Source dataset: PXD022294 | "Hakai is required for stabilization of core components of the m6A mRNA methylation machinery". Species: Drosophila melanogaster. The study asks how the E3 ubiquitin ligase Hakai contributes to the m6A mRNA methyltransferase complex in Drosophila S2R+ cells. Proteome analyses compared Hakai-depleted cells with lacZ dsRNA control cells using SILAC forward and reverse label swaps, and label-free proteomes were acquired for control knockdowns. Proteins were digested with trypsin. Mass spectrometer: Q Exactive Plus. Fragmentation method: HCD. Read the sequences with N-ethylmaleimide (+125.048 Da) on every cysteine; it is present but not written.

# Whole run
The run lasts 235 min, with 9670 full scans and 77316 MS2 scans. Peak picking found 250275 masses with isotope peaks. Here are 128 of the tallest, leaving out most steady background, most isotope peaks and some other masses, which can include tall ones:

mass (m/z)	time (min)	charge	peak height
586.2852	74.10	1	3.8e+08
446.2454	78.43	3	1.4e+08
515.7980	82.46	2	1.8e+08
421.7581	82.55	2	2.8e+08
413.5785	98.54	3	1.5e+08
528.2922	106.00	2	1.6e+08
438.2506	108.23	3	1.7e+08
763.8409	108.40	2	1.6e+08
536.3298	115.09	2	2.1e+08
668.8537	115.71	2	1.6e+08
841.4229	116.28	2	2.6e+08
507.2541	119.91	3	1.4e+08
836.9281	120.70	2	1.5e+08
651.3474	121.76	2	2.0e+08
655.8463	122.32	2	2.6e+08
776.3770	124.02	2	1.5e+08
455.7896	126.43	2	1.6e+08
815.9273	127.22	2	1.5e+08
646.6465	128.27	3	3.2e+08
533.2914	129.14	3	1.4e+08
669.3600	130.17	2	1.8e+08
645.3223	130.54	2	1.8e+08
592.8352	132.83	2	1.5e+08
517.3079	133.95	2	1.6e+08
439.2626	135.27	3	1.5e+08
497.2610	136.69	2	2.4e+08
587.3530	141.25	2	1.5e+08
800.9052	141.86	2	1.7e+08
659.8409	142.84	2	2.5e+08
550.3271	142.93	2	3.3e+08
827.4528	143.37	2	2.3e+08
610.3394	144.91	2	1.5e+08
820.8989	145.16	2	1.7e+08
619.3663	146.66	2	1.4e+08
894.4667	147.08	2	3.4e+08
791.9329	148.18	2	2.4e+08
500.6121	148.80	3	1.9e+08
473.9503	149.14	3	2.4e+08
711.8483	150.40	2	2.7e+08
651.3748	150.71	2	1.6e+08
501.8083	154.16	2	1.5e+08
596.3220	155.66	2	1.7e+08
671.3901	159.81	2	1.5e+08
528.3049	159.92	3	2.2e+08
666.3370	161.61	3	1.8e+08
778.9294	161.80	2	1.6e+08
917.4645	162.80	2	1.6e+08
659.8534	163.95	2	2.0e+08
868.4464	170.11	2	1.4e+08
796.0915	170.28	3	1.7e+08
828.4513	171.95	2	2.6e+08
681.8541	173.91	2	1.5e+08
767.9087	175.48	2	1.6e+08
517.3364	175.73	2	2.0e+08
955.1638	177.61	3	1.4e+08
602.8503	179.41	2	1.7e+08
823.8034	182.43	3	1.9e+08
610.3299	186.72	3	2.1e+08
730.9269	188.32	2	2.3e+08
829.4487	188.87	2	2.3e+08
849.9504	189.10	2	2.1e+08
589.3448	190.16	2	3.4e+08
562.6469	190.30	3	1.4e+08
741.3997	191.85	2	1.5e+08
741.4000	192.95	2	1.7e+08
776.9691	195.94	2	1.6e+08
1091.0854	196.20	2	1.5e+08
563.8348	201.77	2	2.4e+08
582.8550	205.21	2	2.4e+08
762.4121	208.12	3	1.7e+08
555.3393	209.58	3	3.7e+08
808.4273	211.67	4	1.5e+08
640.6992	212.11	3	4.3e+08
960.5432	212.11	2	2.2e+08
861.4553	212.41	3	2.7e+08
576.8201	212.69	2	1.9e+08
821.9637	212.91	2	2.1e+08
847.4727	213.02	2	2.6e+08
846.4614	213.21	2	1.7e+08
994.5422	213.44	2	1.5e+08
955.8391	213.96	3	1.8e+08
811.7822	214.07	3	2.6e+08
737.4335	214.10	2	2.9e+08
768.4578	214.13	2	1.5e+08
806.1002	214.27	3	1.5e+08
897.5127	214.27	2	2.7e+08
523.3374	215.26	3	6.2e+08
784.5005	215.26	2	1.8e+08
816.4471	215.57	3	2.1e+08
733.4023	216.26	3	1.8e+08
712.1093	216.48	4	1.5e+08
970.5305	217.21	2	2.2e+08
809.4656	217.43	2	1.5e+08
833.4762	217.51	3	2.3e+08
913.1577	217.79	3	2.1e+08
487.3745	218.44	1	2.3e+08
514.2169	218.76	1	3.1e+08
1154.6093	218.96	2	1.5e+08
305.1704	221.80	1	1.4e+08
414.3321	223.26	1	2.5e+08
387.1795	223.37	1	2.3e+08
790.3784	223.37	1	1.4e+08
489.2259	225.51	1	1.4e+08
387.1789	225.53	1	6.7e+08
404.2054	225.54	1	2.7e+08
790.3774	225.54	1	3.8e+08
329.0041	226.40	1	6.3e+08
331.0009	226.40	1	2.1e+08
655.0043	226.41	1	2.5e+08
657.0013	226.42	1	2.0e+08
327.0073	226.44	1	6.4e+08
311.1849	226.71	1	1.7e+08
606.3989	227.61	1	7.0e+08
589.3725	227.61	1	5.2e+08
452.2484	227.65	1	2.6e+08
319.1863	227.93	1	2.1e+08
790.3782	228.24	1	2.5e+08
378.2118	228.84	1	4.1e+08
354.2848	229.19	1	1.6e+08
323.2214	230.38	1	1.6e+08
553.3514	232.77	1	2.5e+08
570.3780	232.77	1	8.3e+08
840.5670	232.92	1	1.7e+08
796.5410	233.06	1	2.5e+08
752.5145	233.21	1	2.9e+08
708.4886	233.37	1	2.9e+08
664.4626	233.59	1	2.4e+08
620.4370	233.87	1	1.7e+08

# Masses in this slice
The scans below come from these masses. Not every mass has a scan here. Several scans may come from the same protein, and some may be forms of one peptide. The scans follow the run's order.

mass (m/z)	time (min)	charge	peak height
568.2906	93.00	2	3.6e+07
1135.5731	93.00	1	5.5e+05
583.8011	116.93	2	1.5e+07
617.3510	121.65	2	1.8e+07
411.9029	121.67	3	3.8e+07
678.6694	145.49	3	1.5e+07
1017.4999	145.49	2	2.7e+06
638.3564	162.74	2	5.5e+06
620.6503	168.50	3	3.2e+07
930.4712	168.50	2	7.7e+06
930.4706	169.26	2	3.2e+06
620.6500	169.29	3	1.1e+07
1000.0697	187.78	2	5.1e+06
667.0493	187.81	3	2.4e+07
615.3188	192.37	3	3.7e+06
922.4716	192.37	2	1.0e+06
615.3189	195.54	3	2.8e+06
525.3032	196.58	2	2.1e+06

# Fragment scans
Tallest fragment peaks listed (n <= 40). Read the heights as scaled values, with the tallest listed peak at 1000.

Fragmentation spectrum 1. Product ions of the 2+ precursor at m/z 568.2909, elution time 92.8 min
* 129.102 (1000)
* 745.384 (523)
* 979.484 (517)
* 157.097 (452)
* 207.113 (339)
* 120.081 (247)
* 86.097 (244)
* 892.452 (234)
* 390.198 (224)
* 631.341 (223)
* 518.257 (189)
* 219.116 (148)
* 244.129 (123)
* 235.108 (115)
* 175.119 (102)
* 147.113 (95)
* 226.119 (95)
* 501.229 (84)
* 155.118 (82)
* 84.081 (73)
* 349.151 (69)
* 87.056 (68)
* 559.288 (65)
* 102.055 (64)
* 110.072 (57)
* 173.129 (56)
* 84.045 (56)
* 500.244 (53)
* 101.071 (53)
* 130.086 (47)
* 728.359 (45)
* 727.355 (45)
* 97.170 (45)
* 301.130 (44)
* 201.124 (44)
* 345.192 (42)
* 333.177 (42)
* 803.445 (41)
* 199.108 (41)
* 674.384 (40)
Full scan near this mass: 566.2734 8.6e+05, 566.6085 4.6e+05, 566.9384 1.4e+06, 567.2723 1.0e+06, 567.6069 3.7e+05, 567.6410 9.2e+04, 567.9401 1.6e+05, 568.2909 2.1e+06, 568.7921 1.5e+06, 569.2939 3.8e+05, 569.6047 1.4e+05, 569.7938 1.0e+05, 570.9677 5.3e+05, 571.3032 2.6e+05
Best hit: GVSFNIQGGEK - 0.99
Ion assignments: imm(E-H2O) = 84.045, imm(K-NH3) = 84.081, imm(L/I) = 86.097, imm(N) = 87.056, imm(Q) = 101.071, imm(E) = 102.055, imm(F) = 120.081, a2 = 129.102, y1-NH3 = 130.086, y1 = 147.113, b2 = 157.097, int(SF-CO) = 207.113, b3-H2O = 226.119, int(SF) = 235.108, b3 = 244.129, y3 = 333.177, int(SFN) = 349.151, y4 = 390.198, y5-H2O = 500.244, y5-NH3 = 501.229, y5 = 518.257, precursor-H2O^2 = 559.288, y6 = 631.341, y7 = 745.384, y8 = 892.452, y9 = 979.484

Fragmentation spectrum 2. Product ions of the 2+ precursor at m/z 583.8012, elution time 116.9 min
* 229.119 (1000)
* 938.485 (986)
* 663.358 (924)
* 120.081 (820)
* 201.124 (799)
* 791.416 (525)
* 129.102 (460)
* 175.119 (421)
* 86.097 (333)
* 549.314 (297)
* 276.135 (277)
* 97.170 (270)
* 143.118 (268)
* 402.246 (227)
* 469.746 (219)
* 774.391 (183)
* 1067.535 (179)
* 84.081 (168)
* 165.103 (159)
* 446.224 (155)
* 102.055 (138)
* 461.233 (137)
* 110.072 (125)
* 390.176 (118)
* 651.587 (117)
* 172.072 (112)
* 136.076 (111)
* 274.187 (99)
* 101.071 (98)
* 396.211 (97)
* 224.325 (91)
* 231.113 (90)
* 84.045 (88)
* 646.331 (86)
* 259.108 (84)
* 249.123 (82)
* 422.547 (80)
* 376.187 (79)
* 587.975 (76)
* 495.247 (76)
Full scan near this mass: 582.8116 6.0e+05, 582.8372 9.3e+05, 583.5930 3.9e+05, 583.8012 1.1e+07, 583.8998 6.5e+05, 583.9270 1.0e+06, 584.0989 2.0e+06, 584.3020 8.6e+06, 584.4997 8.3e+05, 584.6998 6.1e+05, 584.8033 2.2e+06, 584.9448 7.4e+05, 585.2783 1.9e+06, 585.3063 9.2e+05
Best hit: VEFQNFQVR - 0.99
Ion assignments: imm(E-H2O) = 84.045, imm(Q) = 101.071, imm(E) = 102.055, imm(F) = 120.081, y1 = 175.119, a2 = 201.124, b2 = 229.119, y2 = 274.187, int(FQ) = 276.135, b3 = 376.187, int(FQN) = 390.176, y6^2 = 396.211, y3 = 402.246, y7-NH3^2 = 461.233, y7^2 = 469.746, y4 = 549.314, y5-NH3 = 646.331, y5 = 663.358, y6-NH3 = 774.391, y6 = 791.416, y7 = 938.485, y8 = 1067.535

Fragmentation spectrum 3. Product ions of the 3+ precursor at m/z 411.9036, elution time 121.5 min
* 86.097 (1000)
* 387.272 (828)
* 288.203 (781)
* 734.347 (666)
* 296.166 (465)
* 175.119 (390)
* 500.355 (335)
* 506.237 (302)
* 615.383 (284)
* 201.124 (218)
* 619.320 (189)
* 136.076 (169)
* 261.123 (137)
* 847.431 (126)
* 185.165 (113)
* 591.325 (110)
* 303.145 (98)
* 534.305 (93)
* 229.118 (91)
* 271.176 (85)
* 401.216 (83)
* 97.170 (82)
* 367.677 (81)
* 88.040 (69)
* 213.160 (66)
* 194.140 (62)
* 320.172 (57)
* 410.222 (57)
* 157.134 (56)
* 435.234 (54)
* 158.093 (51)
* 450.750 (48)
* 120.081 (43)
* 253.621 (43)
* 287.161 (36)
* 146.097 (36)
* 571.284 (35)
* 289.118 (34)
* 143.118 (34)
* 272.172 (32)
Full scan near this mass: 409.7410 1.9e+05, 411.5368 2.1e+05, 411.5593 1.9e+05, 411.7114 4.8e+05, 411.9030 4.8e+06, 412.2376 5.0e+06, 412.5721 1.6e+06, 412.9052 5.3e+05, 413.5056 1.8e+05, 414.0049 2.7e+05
Best hit: YREGLDLVLR - 0.99
Ion assignments: imm(L/I) = 86.097, imm(D) = 88.040, imm(Y) = 136.076, y1-NH3 = 158.093, y1 = 175.119, int(LV-CO) = 185.165, y3^2 = 194.140, int(LD-CO) = 201.124, int(LV) = 213.160, int(LD) = 229.118, b4^2 = 253.621, y2-NH3 = 271.176, y2 = 288.203, b2-NH3 = 303.145, b2 = 320.172, b6^2 = 367.677, y3 = 387.272, y4 = 500.355, b4 = 506.237, a5 = 591.325, y5 = 615.383, b5 = 619.320, b6 = 734.347, b7 = 847.431

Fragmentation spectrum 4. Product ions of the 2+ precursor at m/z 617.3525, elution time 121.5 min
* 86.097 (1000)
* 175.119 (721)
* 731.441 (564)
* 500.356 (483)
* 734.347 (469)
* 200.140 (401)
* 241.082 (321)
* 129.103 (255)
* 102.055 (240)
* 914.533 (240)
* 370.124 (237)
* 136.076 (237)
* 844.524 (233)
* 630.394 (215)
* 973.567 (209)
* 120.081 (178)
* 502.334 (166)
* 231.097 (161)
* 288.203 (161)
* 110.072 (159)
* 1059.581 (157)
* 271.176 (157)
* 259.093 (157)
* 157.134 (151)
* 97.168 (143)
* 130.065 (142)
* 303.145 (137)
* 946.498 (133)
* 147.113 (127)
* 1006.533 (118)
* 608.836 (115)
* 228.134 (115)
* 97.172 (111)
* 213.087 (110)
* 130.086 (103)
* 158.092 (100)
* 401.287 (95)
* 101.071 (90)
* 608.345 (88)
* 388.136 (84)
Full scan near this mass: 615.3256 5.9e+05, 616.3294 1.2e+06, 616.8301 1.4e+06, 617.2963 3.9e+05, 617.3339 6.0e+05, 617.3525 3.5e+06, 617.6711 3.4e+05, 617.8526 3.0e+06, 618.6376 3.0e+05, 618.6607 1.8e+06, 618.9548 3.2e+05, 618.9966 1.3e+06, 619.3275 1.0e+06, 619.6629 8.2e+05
The same neutral mass as scan 3, at another charge and at about the same time. Recurring here: that scan's b6, y1, y2 and y4.
Best hit: YREGLDLVLR - 0.90
Ion assignments: imm(L/I) = 86.097, imm(E) = 102.055, imm(Y) = 136.076, y1-NH3 = 158.092, y1 = 175.119, y2-NH3 = 271.176, y2 = 288.203, b2-NH3 = 303.145, y4 = 500.356, precursor-H2O^2 = 608.345, precursor-NH3^2 = 608.836, b6 = 734.347, y8 = 914.533, b8 = 946.498, b9 = 1059.581

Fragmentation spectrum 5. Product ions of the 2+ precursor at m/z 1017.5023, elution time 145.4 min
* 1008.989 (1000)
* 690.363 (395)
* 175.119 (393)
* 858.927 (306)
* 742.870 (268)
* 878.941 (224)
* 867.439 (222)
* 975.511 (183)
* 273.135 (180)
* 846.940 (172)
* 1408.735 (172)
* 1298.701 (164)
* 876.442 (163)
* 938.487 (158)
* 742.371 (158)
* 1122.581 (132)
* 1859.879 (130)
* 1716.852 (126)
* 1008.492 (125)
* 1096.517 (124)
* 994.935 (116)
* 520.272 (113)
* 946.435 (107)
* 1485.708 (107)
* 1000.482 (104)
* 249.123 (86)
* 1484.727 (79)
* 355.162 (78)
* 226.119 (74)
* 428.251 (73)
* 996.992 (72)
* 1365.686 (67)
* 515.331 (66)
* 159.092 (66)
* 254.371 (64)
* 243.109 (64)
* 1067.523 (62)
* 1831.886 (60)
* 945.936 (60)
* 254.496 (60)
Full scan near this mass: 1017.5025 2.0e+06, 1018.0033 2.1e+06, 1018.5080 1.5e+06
Compared with scan 2, the neutral mass is about 867.40 Da heavier. Recurring here: scan 2's y1, y7 and y8. Shifted by that mass: that scan's b2 to 1096.517 (b9 here).
Best hit: NWPQEGRVEFQNFQVR - 0.90
Ion assignments: imm(W) = 159.092, y1 = 175.119, int(PQ) = 226.119, int(QN) = 243.109, a2 = 273.135, int(PQE) = 355.162, y11^2 = 690.363, y14-NH3^2 = 858.927, y14^2 = 867.439, y7 = 938.487, precursor-H2O^2 = 1008.492, precursor-NH3^2 = 1008.989, y8 = 1067.523, b9 = 1096.517, y14-NH3 = 1716.852, a15 = 1831.886, b15 = 1859.879

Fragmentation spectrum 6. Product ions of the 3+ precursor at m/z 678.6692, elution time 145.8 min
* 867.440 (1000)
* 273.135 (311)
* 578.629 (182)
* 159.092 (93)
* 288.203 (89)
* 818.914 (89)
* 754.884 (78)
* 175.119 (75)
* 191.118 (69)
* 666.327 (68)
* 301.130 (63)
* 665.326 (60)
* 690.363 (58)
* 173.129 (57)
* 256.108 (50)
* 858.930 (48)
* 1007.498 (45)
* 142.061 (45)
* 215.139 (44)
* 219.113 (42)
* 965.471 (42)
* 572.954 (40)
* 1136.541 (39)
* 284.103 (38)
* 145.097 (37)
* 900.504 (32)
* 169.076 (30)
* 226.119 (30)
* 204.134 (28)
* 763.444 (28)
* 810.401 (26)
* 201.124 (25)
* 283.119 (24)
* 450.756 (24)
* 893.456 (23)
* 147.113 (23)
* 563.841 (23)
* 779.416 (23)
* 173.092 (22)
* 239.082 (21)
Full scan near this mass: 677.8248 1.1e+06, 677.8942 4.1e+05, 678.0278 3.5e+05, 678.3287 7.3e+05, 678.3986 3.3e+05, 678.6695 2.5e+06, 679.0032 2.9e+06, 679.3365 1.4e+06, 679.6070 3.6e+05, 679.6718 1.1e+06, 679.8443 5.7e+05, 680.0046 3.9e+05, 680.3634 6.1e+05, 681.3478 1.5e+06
Same neutral mass as scan 5, in a different charge state and at about the same time. Recurring here: that scan's y1, y11^2 and y14^2.
Best hit: NWPQEGRVEFQNFQVR - 0.90
Ion assignments: imm(W) = 159.092, y1 = 175.119, int(PQ) = 226.119, a2 = 273.135, b2-H2O = 283.119, b2-NH3 = 284.103, b2 = 301.130, y14^3 = 578.629, y11^2 = 690.363, y12^2 = 754.884, y13-NH3^2 = 810.401, y13^2 = 818.914, y14-NH3^2 = 858.930, y14^2 = 867.440

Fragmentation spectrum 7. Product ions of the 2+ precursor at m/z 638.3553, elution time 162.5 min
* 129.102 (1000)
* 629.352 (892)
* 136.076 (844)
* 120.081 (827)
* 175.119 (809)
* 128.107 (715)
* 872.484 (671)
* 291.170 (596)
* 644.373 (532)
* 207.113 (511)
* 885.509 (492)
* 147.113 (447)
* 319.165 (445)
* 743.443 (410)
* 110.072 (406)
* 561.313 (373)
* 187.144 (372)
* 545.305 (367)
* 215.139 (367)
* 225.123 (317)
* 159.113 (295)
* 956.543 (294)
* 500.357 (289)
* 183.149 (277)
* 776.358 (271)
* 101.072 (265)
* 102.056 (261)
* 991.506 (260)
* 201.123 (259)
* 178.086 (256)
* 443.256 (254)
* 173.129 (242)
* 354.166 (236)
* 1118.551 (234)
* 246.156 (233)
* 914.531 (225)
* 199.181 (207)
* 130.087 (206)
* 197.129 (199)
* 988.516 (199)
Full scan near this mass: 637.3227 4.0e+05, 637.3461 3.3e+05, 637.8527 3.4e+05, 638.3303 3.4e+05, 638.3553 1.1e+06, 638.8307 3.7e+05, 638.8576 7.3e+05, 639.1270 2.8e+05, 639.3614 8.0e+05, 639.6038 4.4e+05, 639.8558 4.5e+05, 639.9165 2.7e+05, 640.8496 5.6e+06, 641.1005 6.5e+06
Best hit: [Acetyl]-YREGLDLVLR - 0.30
Ion assignments: imm(E) = 102.056, imm(Y) = 136.076, y1 = 175.119, a1 = 178.086, y4 = 500.357, precursor-H2O^2 = 629.352, b6 = 776.358, y8 = 914.531, b8 = 988.516

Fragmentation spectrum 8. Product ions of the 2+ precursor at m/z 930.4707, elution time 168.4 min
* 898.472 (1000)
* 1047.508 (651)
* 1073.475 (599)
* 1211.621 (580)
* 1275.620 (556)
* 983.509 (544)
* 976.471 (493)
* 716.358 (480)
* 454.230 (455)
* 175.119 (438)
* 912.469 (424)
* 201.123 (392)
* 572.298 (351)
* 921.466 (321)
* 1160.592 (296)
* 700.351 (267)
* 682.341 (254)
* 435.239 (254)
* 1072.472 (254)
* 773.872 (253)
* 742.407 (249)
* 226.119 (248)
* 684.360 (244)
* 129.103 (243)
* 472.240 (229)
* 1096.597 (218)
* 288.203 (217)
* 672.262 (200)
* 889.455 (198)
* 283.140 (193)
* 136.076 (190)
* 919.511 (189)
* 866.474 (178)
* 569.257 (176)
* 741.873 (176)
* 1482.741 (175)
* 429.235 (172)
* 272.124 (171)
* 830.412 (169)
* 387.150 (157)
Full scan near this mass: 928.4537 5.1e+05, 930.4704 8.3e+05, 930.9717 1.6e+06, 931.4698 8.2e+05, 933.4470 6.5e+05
Best hit: ISIDGVDIASM[Oxidation]GLHM[Oxidation]LR - 0.99
Ion assignments: y1 = 175.119, b2 = 201.123, int(DGV) = 272.124, y2 = 288.203, int(DGVD) = 387.150, b4 = 429.235, y3 = 435.239, y4 = 572.298, b7-H2O = 682.341, y13-CH4SO^2 = 684.360, b7 = 700.351, y13^2 = 716.358, y14-CH4SO^2 = 741.873, y6 = 742.407, y14^2 = 773.872, y15^2 = 830.412, precursor-CH4SO^2 = 898.472, y8-CH4SO = 912.469, precursor-H2O^2 = 921.466, y8 = 976.471, y9-CH4SO = 983.509, y9 = 1047.508, y10-CH4SO = 1096.597, y10 = 1160.592, y11-CH4SO = 1211.621, y11 = 1275.620, y14-CH4SO = 1482.741

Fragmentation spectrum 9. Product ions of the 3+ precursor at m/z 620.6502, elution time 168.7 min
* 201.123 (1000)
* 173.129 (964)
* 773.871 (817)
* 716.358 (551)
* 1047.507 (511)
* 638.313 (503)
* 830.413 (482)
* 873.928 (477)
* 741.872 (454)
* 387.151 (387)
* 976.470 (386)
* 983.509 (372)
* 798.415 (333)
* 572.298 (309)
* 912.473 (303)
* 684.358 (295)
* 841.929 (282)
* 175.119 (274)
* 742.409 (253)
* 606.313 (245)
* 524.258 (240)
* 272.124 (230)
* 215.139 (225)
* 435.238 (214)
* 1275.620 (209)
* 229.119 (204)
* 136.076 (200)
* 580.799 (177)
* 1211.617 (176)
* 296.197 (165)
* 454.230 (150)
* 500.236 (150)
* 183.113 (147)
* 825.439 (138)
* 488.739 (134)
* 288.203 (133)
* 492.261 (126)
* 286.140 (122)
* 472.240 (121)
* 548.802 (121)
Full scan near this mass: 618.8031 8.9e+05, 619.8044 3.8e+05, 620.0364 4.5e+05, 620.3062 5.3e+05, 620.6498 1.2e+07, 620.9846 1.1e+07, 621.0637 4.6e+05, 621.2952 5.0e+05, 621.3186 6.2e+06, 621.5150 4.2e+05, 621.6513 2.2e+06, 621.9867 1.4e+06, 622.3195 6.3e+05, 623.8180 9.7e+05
The same neutral mass as scan 8, at another charge and at about the same time. Shared peaks include that scan's y4, y6, y8, y9, y11, y13^2, y14^2 and y15^2.
Best hit: ISIDGVDIASM[Oxidation]GLHM[Oxidation]LR - 0.99
Ion assignments: a2 = 173.129, y1 = 175.119, b2-H2O = 183.113, b2 = 201.123, int(ID) = 229.119, int(DGV) = 272.124, int(IDG) = 286.140, y2 = 288.203, b3-H2O = 296.197, int(DGVD) = 387.151, y3 = 435.238, y8^2 = 488.739, y9-CH4SO^2 = 492.261, y9^2 = 524.258, y10-CH4SO^2 = 548.802, y4 = 572.298, y10^2 = 580.799, y11-CH4SO^2 = 606.313, y11^2 = 638.313, y13-CH4SO^2 = 684.358, y13^2 = 716.358, y14-CH4SO^2 = 741.872, y6 = 742.409, y14^2 = 773.871, y15-CH4SO^2 = 798.415, y7-CH4SO = 825.439, y15^2 = 830.413, y16-CH4SO^2 = 841.929, y16^2 = 873.928, y8-CH4SO = 912.473, y8 = 976.470, y9-CH4SO = 983.509, y9 = 1047.507, y11-CH4SO = 1211.617, y11 = 1275.620

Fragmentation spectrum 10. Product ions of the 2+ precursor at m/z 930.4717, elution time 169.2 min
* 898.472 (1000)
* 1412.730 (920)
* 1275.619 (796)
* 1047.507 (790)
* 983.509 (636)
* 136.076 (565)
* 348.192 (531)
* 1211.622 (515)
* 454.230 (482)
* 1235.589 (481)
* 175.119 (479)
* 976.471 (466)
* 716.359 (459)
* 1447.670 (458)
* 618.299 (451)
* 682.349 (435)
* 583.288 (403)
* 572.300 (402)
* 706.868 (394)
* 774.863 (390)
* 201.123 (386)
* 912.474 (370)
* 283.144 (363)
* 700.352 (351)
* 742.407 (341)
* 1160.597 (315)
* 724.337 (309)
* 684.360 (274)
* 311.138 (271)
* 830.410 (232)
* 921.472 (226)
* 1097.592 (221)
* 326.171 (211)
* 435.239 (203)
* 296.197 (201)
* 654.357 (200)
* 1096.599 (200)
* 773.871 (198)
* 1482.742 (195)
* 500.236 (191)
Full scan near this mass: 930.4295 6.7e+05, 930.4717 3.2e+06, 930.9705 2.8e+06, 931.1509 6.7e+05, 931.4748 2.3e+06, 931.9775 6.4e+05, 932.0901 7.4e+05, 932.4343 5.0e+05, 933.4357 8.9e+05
The same neutral mass as scan 9, in a different charge state. The peaks in common include that scan's y4, y6, y8, y9, y11, y13^2, y14^2 and y15^2.
Best hit: ISIDGVDIASM[Oxidation]GLHM[Oxidation]LR - 0.99
Ion assignments: y1 = 175.119, b2 = 201.123, b3-H2O = 296.197, y3 = 435.239, y4 = 572.300, y13-CH4SO^2 = 684.360, b7 = 700.352, y13^2 = 716.359, y6 = 742.407, y14^2 = 773.871, y15^2 = 830.410, precursor-CH4SO^2 = 898.472, y8-CH4SO = 912.474, precursor-H2O^2 = 921.472, y8 = 976.471, y9-CH4SO = 983.509, y9 = 1047.507, y10-CH4SO = 1096.599, y10 = 1160.597, y11-CH4SO = 1211.622, y11 = 1275.619, y14-CH4SO = 1482.742

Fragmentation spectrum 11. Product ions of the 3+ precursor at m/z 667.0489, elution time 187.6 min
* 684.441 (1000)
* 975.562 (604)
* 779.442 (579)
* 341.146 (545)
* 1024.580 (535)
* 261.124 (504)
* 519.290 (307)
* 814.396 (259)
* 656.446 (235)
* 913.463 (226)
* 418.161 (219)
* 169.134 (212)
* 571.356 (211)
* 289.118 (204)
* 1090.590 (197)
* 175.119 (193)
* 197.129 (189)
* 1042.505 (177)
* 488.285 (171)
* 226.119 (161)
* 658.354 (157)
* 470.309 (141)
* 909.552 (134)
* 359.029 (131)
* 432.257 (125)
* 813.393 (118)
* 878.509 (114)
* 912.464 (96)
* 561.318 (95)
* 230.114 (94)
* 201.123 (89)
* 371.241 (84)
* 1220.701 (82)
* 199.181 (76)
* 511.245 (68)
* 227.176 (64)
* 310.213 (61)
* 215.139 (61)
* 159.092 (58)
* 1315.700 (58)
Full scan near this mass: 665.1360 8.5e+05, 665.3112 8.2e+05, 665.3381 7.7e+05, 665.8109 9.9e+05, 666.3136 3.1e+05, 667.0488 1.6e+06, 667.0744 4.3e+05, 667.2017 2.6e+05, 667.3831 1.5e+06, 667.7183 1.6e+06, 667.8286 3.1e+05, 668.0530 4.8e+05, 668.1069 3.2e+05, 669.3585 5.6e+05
Best hit: SRLTIIPQDPVLFSGSLR - 0.98
Ion assignments: int(PV-CO) = 169.134, y1 = 175.119, int(PV) = 197.129, int(II-CO) = 199.181, int(SL) = 201.123, int(LT) = 215.139, int(PQ) = 226.119, int(II) = 227.176, int(PVL) = 310.213, int(PQD) = 341.146, int(RLT) = 371.241, y4 = 432.257, y9^2 = 488.285, y5 = 519.290, b10^2 = 561.318, b5 = 571.356, a6 = 656.446, y12^2 = 658.354, b6 = 684.441, y7 = 779.442, y8 = 878.509, b8 = 909.552, y9 = 975.562, b9 = 1024.580, y10 = 1090.590, b11 = 1220.701, y12 = 1315.700

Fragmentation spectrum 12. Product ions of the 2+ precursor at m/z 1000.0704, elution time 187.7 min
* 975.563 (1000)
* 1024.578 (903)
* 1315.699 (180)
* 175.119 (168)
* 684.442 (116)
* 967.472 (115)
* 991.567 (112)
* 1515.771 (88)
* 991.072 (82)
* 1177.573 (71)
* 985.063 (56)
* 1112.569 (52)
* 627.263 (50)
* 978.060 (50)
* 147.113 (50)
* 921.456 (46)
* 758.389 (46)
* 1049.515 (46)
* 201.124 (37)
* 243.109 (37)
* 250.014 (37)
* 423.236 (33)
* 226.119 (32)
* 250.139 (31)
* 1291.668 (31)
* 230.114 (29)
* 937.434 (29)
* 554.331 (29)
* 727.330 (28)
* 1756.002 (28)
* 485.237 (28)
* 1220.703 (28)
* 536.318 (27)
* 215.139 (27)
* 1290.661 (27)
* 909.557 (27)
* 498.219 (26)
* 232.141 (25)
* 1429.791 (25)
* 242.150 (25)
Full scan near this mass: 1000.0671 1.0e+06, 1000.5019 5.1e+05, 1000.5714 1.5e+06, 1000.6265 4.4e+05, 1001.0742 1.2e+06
The same neutral mass as scan 11, at another charge and at about the same time. Shared peaks include that scan's b6, b8, b9, b11, y1, y9 and y12.
Best hit: SRLTIIPQDPVLFSGSLR - 0.90
Ion assignments: y1 = 175.119, int(SL) = 201.124, int(LT) = 215.139, int(PQ) = 226.119, b5-NH3 = 554.331, b6 = 684.442, b8 = 909.557, y9 = 975.563, precursor-H2O^2 = 991.072, precursor-NH3^2 = 991.567, b9 = 1024.578, b11 = 1220.703, y12 = 1315.699, y16 = 1756.002
Probable co-eluting peptide: IEQNPQLQQWFGEVAGR, 2+, precursor 1000.50. Ions: y2 = 232.141, b4 = 485.237, y8 = 921.456, y9 = 1049.515, y10 = 1177.573, y11 = 1290.661, y13 = 1515.771

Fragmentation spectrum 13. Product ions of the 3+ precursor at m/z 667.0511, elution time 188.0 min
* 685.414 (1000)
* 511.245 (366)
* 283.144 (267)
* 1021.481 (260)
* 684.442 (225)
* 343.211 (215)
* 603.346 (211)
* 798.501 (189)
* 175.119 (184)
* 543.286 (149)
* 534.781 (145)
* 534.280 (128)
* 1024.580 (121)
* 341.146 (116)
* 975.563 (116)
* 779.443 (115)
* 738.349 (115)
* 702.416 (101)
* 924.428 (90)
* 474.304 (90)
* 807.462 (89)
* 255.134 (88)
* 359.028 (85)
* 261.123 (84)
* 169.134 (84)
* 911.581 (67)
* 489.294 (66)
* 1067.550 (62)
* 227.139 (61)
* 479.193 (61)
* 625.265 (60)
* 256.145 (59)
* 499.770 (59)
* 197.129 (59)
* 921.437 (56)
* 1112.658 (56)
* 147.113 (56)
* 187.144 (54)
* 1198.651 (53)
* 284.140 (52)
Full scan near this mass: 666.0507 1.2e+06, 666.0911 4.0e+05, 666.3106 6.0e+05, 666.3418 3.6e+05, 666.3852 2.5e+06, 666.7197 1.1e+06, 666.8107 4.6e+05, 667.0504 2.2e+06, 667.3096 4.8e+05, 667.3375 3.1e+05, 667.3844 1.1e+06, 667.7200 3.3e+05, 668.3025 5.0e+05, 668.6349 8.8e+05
The same neutral mass as scan 12, in a different charge state and at about the same time. Shared peaks include scan 12's b6, b9, y1 and y9.
Best hit: SRLTIIPQDPVLFSGSLR - 0.60
Ion assignments: y1 = 175.119, b6 = 684.442, y7 = 779.443, y9 = 975.563, b9 = 1024.580

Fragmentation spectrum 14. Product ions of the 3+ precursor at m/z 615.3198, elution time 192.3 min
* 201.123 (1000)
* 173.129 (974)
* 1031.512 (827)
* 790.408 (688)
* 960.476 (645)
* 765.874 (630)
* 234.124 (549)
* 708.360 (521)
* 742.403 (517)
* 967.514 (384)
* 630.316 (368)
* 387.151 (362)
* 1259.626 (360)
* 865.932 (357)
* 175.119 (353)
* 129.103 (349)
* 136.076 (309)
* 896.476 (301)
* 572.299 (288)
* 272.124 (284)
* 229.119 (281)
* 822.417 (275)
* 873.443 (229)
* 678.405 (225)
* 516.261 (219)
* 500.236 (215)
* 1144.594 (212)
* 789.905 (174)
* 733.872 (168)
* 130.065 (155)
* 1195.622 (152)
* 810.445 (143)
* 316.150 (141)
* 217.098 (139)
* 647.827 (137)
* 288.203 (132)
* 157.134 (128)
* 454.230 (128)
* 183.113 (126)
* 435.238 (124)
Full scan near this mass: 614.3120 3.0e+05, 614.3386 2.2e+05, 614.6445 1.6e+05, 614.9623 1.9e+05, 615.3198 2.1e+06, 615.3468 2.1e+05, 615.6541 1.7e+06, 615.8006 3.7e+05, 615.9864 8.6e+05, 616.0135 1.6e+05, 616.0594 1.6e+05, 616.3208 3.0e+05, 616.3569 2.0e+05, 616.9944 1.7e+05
Compared with scan 8, this peptide measures about 15.99 Da lighter. Shared peaks include that scan's b2, y1, y2, y3, y4 and y6. Moved by the same mass, divided by the ion's charge: that scan's y8 to 960.476, y9 to 1031.512, y10 to 1144.594, y11 to 1259.626, y13^2 to 708.360.
Best hit: ISIDGVDIASMGLHM[Oxidation]LR - 0.99
Ion assignments: a2 = 173.129, y1 = 175.119, b2-H2O = 183.113, b2 = 201.123, int(ID) = 229.119, int(DGV) = 272.124, y2 = 288.203, int(SID) = 316.150, int(DGVD) = 387.151, y3 = 435.238, y9^2 = 516.261, y4 = 572.299, y11^2 = 630.316, y6-CH4SO = 678.405, y13^2 = 708.360, y14-CH4SO^2 = 733.872, y6 = 742.403, y14^2 = 765.874, y15^2 = 822.417, y16^2 = 865.932, y7 = 873.443, y8-CH4SO = 896.476, y8 = 960.476, y9-CH4SO = 967.514, y9 = 1031.512, y10 = 1144.594, y11-CH4SO = 1195.622, y11 = 1259.626

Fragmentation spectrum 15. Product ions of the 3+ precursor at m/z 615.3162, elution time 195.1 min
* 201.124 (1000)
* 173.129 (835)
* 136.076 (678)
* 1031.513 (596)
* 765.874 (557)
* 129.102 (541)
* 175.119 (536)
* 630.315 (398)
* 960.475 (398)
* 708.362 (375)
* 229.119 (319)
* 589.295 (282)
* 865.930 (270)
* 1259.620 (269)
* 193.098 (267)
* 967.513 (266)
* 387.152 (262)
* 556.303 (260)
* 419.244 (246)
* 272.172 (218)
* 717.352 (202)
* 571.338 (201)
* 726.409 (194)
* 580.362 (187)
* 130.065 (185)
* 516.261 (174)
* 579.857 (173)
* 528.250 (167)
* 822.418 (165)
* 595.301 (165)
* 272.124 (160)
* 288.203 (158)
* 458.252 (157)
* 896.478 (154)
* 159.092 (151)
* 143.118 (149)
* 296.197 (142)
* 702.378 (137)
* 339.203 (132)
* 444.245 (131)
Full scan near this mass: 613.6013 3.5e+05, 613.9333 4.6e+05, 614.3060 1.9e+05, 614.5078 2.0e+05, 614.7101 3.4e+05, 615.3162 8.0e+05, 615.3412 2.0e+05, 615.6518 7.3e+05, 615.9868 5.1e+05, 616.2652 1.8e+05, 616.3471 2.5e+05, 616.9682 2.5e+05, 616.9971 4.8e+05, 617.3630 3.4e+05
The same precursor as scan 14, but 3 min later. A modification may sit on another residue here, which would move the fragments between the two sites. The peaks in common include scan 14's y9, y9^2, y11, y11^2, y13^2, y14^2, y15^2 and y16^2.
Best hit: ISIDGVDIASM[Oxidation]GLHMLR - 0.99
Ion assignments: a2 = 173.129, y1 = 175.119, b2 = 201.124, int(ID) = 229.119, int(DGV) = 272.124, y2 = 288.203, b3-H2O = 296.197, int(DGVD) = 387.152, y3 = 419.244, y9^2 = 516.261, y4 = 556.303, y11^2 = 630.315, y13^2 = 708.362, y6 = 726.409, y14^2 = 765.874, y15^2 = 822.418, y16^2 = 865.930, y8-CH4SO = 896.478, y8 = 960.475, y9-CH4SO = 967.513, y9 = 1031.513, y11 = 1259.620

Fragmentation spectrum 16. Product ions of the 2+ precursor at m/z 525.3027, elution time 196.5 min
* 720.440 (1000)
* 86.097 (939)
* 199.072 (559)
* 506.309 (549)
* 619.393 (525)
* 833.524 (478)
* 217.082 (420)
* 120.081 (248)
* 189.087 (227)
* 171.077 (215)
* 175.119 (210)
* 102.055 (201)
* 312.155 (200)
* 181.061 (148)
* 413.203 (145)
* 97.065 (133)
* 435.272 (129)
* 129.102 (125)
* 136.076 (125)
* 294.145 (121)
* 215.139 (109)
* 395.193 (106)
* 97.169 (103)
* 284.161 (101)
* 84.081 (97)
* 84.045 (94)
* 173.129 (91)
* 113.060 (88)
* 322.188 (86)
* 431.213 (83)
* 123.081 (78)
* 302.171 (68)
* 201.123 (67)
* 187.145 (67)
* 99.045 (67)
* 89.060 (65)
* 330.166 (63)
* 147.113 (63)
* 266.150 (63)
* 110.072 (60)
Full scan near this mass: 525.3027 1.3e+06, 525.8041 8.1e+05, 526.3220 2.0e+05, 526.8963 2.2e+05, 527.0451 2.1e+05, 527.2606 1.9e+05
Best hit: [Acetyl]-SSLTLALFR - 0.85
Ion assignments: imm(L/I) = 86.097, a1 = 102.055, imm(F) = 120.081, int(SL-CO) = 173.129, y1 = 175.119, int(LT-CO) = 187.145, a2 = 189.087, b2-H2O = 199.072, int(SL) = 201.123, int(LT) = 215.139, b2 = 217.082, a3 = 302.171, b3-H2O = 312.155, y2 = 322.188, b3 = 330.166, b4-H2O = 413.203, b4 = 431.213, y3 = 435.272, y4 = 506.309, y5 = 619.393, y6 = 720.440, y7 = 833.524

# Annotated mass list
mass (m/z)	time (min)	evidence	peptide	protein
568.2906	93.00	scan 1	GVSFNIQGGEK	MRP
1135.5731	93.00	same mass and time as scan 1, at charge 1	GVSFNIQGGEK	MRP
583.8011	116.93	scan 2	VEFQNFQVR	MRP
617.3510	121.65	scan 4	YREGLDLVLR	MRP
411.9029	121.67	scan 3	YREGLDLVLR	MRP
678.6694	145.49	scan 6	NWPQEGRVEFQNFQVR	MRP
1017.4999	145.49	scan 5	NWPQEGRVEFQNFQVR	MRP
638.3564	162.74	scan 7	[Acetyl]-YREGLDLVLR (only a guess)	MRP, if the peptide is right
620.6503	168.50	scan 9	ISIDGVDIASM[Oxidation]GLHM[Oxidation]LR	MRP
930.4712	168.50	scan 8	ISIDGVDIASM[Oxidation]GLHM[Oxidation]LR	MRP
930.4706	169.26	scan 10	ISIDGVDIASM[Oxidation]GLHM[Oxidation]LR	MRP
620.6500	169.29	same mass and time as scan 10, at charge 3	ISIDGVDIASM[Oxidation]GLHM[Oxidation]LR	MRP
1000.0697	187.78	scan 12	SRLTIIPQDPVLFSGSLR	MRP
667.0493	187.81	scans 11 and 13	SRLTIIPQDPVLFSGSLR	MRP
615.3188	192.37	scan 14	ISIDGVDIASMGLHM[Oxidation]LR	MRP
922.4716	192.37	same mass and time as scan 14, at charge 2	ISIDGVDIASMGLHM[Oxidation]LR	MRP
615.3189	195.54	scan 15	ISIDGVDIASM[Oxidation]GLHMLR	MRP
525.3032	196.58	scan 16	[Acetyl]-SSLTLALFR	MRP

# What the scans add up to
- Scans 1, 2, 3, 4, 5, 6, 8, 9, 10, 11, 12, 14, 15 and 16: 7 peptides of ABC-type glutathione-S-conjugate transporter (MRP, Q8T9C5). These scans cover residues 1302-1338, 1350-1358 and 1367-1401 of its 1548 residues. Scans 7 and 13 may belong here too.